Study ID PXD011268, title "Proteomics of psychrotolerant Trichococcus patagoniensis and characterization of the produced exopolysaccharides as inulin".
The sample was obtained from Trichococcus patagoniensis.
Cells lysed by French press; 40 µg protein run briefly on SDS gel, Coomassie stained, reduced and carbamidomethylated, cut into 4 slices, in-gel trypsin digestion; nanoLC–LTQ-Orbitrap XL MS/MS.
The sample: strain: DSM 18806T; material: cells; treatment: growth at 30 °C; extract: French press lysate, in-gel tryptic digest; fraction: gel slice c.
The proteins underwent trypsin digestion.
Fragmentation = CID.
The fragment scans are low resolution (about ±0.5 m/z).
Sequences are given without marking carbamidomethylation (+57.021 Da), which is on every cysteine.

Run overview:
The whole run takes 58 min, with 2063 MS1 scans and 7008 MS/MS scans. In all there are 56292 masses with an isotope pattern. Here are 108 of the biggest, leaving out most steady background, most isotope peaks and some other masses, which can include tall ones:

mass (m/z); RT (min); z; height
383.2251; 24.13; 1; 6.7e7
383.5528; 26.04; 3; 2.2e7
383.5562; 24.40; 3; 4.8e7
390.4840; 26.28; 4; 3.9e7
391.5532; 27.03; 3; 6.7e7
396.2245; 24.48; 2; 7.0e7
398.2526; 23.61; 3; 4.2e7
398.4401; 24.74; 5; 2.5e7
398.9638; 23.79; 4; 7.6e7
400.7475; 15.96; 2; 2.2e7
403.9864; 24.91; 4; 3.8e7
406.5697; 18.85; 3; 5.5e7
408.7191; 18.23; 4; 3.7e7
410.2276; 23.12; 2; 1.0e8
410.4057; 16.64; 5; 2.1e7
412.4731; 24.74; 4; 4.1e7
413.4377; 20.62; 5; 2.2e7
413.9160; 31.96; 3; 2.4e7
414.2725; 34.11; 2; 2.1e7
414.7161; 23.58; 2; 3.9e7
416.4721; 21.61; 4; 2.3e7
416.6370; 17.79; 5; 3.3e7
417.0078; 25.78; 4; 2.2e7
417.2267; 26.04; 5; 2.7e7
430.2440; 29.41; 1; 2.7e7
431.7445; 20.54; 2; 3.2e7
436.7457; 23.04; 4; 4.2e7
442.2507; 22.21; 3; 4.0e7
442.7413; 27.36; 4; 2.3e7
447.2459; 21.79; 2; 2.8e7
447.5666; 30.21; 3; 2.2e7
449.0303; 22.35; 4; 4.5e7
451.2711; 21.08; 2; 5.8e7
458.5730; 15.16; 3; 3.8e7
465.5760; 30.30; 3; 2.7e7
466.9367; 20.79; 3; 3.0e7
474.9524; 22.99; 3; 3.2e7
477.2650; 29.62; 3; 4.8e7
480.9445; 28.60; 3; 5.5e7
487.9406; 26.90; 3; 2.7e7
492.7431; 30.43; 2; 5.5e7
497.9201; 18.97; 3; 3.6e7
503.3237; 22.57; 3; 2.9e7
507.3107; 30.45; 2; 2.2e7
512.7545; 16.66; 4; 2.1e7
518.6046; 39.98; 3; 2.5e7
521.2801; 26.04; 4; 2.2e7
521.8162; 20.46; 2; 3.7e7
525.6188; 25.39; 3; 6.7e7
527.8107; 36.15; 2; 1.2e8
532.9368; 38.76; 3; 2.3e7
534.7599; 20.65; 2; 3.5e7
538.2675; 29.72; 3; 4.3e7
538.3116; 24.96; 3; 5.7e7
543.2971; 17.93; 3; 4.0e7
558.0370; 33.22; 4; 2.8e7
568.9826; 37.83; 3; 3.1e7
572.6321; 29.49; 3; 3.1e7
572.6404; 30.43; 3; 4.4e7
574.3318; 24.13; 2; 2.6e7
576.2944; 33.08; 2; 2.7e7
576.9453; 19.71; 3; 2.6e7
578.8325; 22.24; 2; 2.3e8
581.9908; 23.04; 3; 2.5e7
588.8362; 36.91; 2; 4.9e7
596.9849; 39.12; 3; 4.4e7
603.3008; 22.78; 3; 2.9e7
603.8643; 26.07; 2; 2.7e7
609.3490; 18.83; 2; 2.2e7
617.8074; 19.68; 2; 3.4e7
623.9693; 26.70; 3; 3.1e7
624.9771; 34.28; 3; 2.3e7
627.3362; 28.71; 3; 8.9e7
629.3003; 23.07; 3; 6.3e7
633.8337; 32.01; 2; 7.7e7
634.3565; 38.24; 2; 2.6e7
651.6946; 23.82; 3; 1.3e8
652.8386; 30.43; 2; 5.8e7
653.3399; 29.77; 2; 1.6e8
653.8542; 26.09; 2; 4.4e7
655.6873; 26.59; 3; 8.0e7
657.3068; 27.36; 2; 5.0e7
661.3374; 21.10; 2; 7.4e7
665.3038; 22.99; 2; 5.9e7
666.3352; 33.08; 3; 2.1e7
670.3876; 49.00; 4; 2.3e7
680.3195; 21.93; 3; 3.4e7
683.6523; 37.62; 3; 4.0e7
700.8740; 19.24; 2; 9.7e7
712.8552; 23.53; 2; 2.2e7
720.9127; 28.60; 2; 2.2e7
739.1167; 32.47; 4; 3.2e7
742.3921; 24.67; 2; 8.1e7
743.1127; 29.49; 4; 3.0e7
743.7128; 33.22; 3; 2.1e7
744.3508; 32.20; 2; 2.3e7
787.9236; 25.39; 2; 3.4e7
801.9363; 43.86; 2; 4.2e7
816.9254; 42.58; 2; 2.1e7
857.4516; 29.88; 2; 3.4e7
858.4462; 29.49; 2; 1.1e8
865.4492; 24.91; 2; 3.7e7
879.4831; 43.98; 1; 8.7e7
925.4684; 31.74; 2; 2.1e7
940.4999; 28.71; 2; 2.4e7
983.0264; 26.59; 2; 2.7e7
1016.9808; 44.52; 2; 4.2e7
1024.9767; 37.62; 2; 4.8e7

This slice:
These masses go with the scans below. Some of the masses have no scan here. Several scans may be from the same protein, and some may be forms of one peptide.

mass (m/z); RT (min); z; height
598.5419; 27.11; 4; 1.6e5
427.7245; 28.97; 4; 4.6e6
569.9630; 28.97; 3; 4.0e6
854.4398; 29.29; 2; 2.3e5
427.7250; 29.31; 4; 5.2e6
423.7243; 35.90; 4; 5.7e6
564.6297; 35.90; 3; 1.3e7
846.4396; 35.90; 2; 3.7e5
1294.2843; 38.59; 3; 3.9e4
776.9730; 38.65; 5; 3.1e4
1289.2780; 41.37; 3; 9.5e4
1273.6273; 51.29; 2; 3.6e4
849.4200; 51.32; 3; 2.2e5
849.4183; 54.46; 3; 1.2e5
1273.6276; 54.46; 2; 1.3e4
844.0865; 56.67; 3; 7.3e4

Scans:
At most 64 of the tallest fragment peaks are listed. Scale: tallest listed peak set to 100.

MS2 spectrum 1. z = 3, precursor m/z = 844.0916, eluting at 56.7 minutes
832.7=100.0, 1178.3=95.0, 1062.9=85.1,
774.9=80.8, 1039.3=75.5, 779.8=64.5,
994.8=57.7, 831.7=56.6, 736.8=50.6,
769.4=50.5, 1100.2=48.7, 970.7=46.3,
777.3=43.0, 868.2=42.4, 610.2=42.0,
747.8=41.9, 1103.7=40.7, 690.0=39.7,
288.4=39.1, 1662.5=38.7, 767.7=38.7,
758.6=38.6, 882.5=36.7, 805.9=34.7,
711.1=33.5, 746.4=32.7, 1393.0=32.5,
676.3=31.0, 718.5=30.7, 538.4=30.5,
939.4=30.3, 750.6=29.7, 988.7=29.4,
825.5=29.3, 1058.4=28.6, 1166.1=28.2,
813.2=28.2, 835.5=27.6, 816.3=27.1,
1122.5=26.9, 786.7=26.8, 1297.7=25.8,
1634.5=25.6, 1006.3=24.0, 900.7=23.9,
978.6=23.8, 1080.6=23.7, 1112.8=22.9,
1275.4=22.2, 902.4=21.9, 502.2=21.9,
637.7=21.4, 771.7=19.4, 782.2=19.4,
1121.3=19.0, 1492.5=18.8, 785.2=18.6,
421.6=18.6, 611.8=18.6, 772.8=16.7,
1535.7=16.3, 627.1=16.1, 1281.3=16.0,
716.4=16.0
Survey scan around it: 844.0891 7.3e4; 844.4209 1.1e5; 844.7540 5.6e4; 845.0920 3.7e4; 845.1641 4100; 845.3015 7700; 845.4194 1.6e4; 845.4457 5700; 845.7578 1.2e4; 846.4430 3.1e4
Peak assignments:
- 831.7: b16^2+
- 868.2: y7
- 882.5: b17^2+
- 676.3: y12^2+
- 939.4: b18^2+
- 1006.3: y18-H2O^2+ or y18-NH3^2+
- 978.6: b9-NH3
- 502.2: b5
- 611.8: y11^2+
- 1535.7: y14
Candidates, best first:
#1 AGLFLAMQYPSEIAGITNAEFMR [probable]
Protein: Iron-regulated ABC transporter ATPase subunit SufC (C8U37_1126, A0A2T5IIU6)

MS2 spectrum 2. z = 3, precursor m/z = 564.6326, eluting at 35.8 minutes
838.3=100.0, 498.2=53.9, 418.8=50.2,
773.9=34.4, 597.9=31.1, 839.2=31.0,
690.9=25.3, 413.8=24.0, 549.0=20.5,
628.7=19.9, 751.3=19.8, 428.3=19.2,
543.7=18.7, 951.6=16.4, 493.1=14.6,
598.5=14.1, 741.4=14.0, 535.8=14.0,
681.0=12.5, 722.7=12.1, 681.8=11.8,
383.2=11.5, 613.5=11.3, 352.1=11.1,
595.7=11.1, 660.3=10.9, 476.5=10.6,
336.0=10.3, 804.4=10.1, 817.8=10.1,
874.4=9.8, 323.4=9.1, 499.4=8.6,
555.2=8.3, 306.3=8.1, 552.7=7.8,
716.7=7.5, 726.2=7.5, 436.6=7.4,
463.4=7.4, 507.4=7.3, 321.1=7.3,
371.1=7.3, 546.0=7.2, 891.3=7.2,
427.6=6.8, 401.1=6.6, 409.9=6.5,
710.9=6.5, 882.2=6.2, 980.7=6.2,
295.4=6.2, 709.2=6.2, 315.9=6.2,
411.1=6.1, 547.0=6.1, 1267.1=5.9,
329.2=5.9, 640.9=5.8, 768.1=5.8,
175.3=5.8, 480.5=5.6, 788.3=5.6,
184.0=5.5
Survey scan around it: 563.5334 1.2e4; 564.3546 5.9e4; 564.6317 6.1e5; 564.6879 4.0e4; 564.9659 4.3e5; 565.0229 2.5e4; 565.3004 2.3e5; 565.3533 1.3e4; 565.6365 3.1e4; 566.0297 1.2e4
Peak assignments:
- 838.3: y7
- 498.2: b4
- 418.8: b7-H2O^2+
- 597.9: y10^2+
- 839.2: y7 iso1
- 751.3: y6
- 951.6: y8
- 741.4: b6
- 383.2: b3
- 613.5: b5
- 476.5: y8^2+
- 371.1: b6^2+
- 427.6: b7^2+
- 710.9: y12-H2O^2+
Candidates, best first:
#1 RPEDDKISVMNFIK [secure]
Protein: Iron-regulated ABC transporter ATPase subunit SufC (C8U37_1126, A0A2T5IIU6)

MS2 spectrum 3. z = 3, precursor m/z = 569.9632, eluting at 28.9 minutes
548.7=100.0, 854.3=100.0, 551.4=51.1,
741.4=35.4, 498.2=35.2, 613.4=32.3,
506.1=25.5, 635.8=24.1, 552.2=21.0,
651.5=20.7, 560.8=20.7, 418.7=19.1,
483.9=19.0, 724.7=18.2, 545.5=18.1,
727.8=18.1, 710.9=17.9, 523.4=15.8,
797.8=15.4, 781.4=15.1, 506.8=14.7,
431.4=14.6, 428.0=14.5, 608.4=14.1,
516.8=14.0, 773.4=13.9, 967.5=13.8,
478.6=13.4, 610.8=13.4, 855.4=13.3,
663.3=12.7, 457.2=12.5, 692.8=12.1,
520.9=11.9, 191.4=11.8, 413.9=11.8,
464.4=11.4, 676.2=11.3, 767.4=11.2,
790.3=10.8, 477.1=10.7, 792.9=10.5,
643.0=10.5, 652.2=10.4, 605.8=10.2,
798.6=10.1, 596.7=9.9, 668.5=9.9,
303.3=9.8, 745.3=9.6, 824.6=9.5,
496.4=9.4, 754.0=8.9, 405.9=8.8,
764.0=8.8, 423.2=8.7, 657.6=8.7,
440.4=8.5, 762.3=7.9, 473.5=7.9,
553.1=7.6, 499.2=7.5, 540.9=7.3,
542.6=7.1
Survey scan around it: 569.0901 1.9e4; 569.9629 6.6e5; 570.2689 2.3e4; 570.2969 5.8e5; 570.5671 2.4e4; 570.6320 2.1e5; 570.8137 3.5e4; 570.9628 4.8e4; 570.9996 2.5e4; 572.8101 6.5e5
Against scan 2, this peptide measures about 15.99 Da heavier. The peaks in common include scan 2's b4, b5 and b6. Moved by the same mass, divided by the ion's charge: that scan's y6 to 767.4, y8 to 967.5, y10^2+ to 605.8.
Peak assignments:
- 548.7: y9^2+
- 854.3: y7 or b7
- 741.4: b6
- 498.2: b4
- 613.4: b5
- 651.5: b11^2+
- 781.4: b13^2+
- 428.0: y7^2+ or b7^2+
- 967.5: y8
- 663.3: y11^2+
- 520.9: b9^2+
- 767.4: y6
- 605.8: y10^2+
- 668.5: y5
- 499.2: b4 iso1
Candidates, best first:
#1 RPEDDKISVM(ox)NFIK [secure]
Protein: Iron-regulated ABC transporter ATPase subunit SufC (C8U37_1126, A0A2T5IIU6)

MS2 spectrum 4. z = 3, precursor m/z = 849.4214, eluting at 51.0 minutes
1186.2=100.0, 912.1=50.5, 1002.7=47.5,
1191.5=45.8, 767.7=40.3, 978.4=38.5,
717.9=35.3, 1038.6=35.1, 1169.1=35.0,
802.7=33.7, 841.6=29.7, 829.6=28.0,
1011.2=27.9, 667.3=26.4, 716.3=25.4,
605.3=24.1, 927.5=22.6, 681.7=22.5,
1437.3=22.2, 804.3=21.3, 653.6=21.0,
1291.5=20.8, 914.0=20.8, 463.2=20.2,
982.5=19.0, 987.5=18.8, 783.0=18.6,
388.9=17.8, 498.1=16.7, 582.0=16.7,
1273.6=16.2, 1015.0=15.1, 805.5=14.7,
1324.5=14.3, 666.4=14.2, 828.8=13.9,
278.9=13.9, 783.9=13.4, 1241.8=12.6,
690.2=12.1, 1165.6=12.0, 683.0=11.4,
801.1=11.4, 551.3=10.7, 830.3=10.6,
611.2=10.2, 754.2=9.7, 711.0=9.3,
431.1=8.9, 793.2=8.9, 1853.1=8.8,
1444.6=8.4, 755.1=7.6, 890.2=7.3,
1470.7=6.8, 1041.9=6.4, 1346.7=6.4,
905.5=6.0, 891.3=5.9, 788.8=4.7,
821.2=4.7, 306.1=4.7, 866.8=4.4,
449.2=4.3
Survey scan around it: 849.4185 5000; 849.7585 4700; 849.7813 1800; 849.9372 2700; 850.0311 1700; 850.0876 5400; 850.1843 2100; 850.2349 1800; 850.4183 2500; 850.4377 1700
Peak assignments:
- 1186.2: b22^2+
- 767.7: y6
- 978.4: y17-H2O^2+
- 1038.6: y9
- 667.3: y12-H2O^2+
- 914.0: y16^2+
- 987.5: y17^2+
- 1324.5: b12
- 306.1: y2
Candidates, best first:
#1 AGLFLAM(ox)QYPSEIAGITNAEFMR [secure]
Protein: Iron-regulated ABC transporter ATPase subunit SufC (C8U37_1126, A0A2T5IIU6)

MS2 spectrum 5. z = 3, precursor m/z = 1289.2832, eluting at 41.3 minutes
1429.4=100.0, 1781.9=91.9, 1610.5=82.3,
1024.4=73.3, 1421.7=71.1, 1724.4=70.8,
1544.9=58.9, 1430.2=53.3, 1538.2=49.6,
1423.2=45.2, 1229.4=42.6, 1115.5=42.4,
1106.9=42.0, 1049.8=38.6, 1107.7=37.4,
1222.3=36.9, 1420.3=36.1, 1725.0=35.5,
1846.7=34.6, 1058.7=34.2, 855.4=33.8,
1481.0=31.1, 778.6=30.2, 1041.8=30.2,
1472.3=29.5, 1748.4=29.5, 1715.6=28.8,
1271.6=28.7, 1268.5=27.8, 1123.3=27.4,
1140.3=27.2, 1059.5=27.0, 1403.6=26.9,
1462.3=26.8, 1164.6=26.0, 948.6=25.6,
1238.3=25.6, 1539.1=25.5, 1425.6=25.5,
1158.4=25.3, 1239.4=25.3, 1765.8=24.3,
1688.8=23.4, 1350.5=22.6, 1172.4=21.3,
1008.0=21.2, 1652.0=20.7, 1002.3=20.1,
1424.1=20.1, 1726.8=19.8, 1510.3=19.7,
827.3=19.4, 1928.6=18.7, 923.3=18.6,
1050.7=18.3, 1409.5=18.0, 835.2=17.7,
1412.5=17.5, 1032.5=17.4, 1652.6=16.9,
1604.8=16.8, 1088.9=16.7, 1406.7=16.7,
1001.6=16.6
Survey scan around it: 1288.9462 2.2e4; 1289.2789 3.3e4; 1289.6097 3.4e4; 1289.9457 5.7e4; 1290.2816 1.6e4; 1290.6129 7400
Peak assignments:
- 1781.9: b33^2+
- 1610.5: b30^2+
- 1024.4: y8
- 1421.7: b27^2+
- 1724.4: b32^2+
- 1846.7: b34^2+
- 1472.3: b28^2+
- 1715.6: b32-H2O^2+
- 1123.3: y9 or b11
- 1140.3: y20^2+
- 1164.6: b22^2+
- 1238.3: y22-H2O^2+ or y10
- 1765.8: y15
- 1688.8: b16
- 1350.5: y11-NH3
- 923.3: y7
- 1652.6: y14
- 1406.7: y12-H2O
- 1001.6: b19^2+
Candidates, best first:
#1 STLSQAIMGHPSYTITQGQVLLDGQ(deam)DVTEM(ox)EVDER [outside chance]
#2 STLSQ(deam)AIMGHPSYTITQGQVLLDGQDVTEM(ox)EVDER [outside chance]
#3 STLSQAIMGHPSYTITQGQ(deam)VLLDGQDVTEM(ox)EVDER [outside chance]
#4 STLSQAIMGHPSYTITQ(deam)GQVLLDGQDVTEM(ox)EVDER [outside chance]
Protein: Iron-regulated ABC transporter ATPase subunit SufC (C8U37_1126, A0A2T5IIU6), if the peptide is right

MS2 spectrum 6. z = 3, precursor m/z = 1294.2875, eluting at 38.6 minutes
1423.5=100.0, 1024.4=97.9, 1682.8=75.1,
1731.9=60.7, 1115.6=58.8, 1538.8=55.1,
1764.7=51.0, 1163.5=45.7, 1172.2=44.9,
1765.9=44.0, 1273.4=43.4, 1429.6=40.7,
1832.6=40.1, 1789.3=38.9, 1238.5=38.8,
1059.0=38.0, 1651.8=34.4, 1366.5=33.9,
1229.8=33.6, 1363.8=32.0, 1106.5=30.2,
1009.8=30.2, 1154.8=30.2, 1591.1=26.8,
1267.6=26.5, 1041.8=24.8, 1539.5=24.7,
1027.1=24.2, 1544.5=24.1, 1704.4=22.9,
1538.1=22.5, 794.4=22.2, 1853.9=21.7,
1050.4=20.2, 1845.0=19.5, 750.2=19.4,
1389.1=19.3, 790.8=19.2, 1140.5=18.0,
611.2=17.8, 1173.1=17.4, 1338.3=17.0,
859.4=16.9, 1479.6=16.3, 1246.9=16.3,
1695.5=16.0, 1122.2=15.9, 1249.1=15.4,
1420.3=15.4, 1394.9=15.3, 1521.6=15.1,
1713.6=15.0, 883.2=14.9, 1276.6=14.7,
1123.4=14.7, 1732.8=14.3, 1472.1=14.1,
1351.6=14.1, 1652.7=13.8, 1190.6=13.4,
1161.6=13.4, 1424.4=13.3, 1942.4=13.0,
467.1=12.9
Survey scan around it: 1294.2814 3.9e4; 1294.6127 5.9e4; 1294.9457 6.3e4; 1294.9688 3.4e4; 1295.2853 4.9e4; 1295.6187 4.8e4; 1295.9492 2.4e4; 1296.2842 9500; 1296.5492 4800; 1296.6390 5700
Peak assignments:
- 1423.5: y12
- 1024.4: y8
- 1731.9: b32^2+
- 1115.6: b21^2+
- 1538.8: y13
- 1764.7: y15
- 1172.2: b22^2+
- 1765.9: y15 iso1
- 1429.6: b27^2+
- 1832.6: b17
- 1789.3: b33^2+
- 1238.5: y10
- 1059.0: b20^2+
- 1651.8: y14
- 1366.5: y11
- 1229.8: b23^2+
- 1106.5: b21-H2O^2+ or y9-NH3
- 1009.8: b19^2+
- 1591.1: y28^2+
- 1544.5: b29^2+
- 794.4: y6
- 1853.9: b34^2+
- 1845.0: b34-H2O^2+
- 1479.6: b28^2+ or y26-H2O^2+
- 1246.9: y22^2+
- 1249.1: b24-H2O^2+
- 1420.3: y25^2+ or b27-H2O^2+
- 1521.6: y13-NH3
- 883.2: y15^2+
- 1652.7: y14 iso1
- 1424.4: y12 iso1
Candidates, best first:
#1 STLSQAIM(ox)GHPSYTITQGQVLLDGQDVTEM(ox)EVDER [secure]
Protein: Iron-regulated ABC transporter ATPase subunit SufC (C8U37_1126, A0A2T5IIU6)

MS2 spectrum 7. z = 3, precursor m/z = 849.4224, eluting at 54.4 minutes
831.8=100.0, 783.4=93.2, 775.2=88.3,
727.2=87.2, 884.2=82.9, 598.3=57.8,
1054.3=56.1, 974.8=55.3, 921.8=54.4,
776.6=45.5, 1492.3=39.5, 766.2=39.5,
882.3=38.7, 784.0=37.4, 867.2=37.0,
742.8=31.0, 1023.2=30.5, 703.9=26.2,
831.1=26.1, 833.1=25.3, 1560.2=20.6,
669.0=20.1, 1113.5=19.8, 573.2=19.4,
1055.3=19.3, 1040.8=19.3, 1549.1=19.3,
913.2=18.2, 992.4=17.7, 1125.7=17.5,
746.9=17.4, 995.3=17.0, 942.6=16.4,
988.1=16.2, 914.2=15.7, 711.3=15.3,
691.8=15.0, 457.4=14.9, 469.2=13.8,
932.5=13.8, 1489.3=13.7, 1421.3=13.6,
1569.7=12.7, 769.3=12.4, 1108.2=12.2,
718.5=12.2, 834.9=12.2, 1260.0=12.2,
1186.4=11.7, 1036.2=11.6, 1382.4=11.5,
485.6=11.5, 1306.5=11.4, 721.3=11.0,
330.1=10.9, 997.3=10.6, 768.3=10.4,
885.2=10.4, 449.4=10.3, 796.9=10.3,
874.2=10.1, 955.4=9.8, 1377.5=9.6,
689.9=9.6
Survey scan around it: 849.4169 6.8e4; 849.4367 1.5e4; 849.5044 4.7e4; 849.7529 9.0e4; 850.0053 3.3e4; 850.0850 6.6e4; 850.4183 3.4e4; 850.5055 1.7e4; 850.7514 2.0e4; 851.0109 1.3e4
Compared with scan 1, the neutral mass is about 15.99 Da heavier. Shared peaks include that scan's b16^2+ and b17^2+. Shifted by that mass: that scan's y7 to 884.2.
Peak assignments:
- 831.8: b16^2+
- 783.4: y6
- 775.2: b15^2+
- 884.2: y7
- 598.3: y4
- 1054.3: y9
- 974.8: b19^2+
- 921.8: y16^2+
- 776.6: y14^2+
- 1492.3: b14
- 766.2: b15-H2O^2+ or y6-NH3
- 882.3: b17^2+
- 867.2: y7-NH3
- 1023.2: y18^2+
- 669.0: y5
- 573.2: b6
- 1055.3: y9 iso1
- 746.9: b14^2+
- 995.3: b9
- 711.3: b13^2+
- 469.2: y3
- 1421.3: b13
- 1108.2: y10-NH3
- 1186.4: b22^2+
- 1036.2: y9-H2O
- 997.3: y8
- 885.2: y7 iso1
Candidates, best first:
#1 AGLFLAMQYPSEIAGITNAEFM(ox)R [secure]
Protein: Iron-regulated ABC transporter ATPase subunit SufC (C8U37_1126, A0A2T5IIU6)

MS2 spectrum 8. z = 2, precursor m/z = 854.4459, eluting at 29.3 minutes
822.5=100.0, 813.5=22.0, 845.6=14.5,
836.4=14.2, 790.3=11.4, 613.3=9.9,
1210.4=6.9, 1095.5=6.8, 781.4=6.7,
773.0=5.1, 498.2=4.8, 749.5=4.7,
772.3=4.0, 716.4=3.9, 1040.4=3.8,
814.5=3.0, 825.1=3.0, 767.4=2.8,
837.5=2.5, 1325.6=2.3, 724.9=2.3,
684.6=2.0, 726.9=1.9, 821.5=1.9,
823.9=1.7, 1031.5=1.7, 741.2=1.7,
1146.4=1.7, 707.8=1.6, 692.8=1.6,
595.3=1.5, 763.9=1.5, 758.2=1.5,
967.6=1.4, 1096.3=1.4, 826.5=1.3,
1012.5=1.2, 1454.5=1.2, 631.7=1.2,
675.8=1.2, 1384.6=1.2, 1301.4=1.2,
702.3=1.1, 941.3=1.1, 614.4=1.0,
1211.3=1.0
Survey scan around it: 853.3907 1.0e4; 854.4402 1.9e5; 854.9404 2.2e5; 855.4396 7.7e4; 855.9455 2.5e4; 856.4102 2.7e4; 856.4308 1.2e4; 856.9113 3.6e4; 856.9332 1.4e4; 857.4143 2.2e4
The same neutral mass as scan 3, at another charge and at about the same time. Recurring here: scan 3's b4, b5, b13^2+ and y6.
Peak assignments:
- 845.6: prec-H2O^2+
- 836.4: b7-H2O or y7-H2O
- 613.3: b5
- 1210.4: y10
- 1095.5: y9
- 781.4: b13^2+
- 498.2: b4
- 749.5: y6-H2O
- 1040.4: b9
- 767.4: y6
- 1325.6: y11
- 724.9: b12^2+
- 1096.3: y9 iso1
- 614.4: b5 iso1
- 1211.3: y10 iso1
Candidates, best first:
#1 RPEDDKISVM(ox)NFIK [secure]
Protein: Iron-regulated ABC transporter ATPase subunit SufC (C8U37_1126, A0A2T5IIU6)

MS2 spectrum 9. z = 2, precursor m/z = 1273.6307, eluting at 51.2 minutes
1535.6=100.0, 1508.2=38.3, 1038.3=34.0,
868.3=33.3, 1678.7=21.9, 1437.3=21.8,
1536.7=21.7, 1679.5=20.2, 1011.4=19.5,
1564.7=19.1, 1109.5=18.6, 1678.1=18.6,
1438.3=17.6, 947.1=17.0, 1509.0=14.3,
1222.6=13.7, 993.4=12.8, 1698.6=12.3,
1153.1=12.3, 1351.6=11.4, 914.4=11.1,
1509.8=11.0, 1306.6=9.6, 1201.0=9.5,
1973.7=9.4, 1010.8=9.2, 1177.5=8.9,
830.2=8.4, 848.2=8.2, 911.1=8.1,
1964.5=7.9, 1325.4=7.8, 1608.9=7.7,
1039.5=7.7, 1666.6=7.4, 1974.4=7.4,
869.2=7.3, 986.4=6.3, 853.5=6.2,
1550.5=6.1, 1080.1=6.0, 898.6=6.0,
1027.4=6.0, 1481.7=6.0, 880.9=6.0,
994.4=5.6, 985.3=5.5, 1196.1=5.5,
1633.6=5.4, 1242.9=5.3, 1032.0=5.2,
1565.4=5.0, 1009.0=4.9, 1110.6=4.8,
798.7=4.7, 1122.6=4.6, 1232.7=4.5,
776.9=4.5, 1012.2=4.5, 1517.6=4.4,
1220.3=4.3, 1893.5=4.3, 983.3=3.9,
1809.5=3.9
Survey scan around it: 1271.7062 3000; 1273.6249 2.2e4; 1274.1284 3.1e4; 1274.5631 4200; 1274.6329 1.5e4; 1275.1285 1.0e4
Peak assignments:
- 1535.6: y14
- 1038.3: y9
- 868.3: y7
- 1678.7: b16
- 1437.3: b13
- 1536.7: y14 iso1
- 1011.4: b9
- 1109.5: y10
- 1438.3: b13 iso1
- 1222.6: y11
- 993.4: b9-H2O
- 1698.6: y15
- 1153.1: y20^2+
- 1351.6: y12
- 1306.6: b12-H2O
- 1973.7: y17
- 1177.5: b11-H2O
- 830.2: b8-H2O
- 848.2: b8
- 869.2: y7 iso1
- 1565.4: b15
- 1110.6: y10 iso1
- 1517.6: y14-H2O
- 983.3: a9
Candidates, best first:
#1 AGLFLAM(ox)QYPSEIAGITNAEFMR [secure]
Protein: Iron-regulated ABC transporter ATPase subunit SufC (C8U37_1126, A0A2T5IIU6)

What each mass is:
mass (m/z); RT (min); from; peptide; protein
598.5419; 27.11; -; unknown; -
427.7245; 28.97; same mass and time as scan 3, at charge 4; RPEDDKISVM(ox)NFIK; Iron-regulated ABC transporter ATPase subunit SufC (A0A2T5IIU6)
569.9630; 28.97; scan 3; RPEDDKISVM(ox)NFIK; Iron-regulated ABC transporter ATPase subunit SufC (A0A2T5IIU6)
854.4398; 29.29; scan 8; RPEDDKISVM(ox)NFIK; Iron-regulated ABC transporter ATPase subunit SufC (A0A2T5IIU6)
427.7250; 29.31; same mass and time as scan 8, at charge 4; RPEDDKISVM(ox)NFIK; Iron-regulated ABC transporter ATPase subunit SufC (A0A2T5IIU6)
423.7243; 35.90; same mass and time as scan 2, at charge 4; RPEDDKISVMNFIK; Iron-regulated ABC transporter ATPase subunit SufC (A0A2T5IIU6)
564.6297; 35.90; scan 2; RPEDDKISVMNFIK; Iron-regulated ABC transporter ATPase subunit SufC (A0A2T5IIU6)
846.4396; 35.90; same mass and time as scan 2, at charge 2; RPEDDKISVMNFIK; Iron-regulated ABC transporter ATPase subunit SufC (A0A2T5IIU6)
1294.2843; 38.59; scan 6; STLSQAIM(ox)GHPSYTITQGQVLLDGQDVTEM(ox)EVDER; Iron-regulated ABC transporter ATPase subunit SufC (A0A2T5IIU6)
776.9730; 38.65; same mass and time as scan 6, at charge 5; STLSQAIM(ox)GHPSYTITQGQVLLDGQDVTEM(ox)EVDER; Iron-regulated ABC transporter ATPase subunit SufC (A0A2T5IIU6)
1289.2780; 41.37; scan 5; STLSQAIMGHPSYTITQGQVLLDGQ(deam)DVTEM(ox)EVDER (only a guess); Iron-regulated ABC transporter ATPase subunit SufC (A0A2T5IIU6), if the peptide is right
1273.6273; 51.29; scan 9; AGLFLAM(ox)QYPSEIAGITNAEFMR; Iron-regulated ABC transporter ATPase subunit SufC (A0A2T5IIU6)
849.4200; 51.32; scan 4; AGLFLAM(ox)QYPSEIAGITNAEFMR; Iron-regulated ABC transporter ATPase subunit SufC (A0A2T5IIU6)
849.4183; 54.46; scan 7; AGLFLAMQYPSEIAGITNAEFM(ox)R; Iron-regulated ABC transporter ATPase subunit SufC (A0A2T5IIU6)
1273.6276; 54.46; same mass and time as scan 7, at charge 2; AGLFLAMQYPSEIAGITNAEFM(ox)R; Iron-regulated ABC transporter ATPase subunit SufC (A0A2T5IIU6)
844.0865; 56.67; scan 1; AGLFLAMQYPSEIAGITNAEFMR; Iron-regulated ABC transporter ATPase subunit SufC (A0A2T5IIU6)

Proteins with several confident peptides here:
- Scans 1, 2, 3, 4, 6, 7, 8 and 9: 3 peptides of Iron-regulated ABC transporter ATPase subunit SufC (C8U37_1126, A0A2T5IIU6). These scans cover residues 43-77, 80-102 and 109-122 of its 257 residues. Scan 5 may belong here too.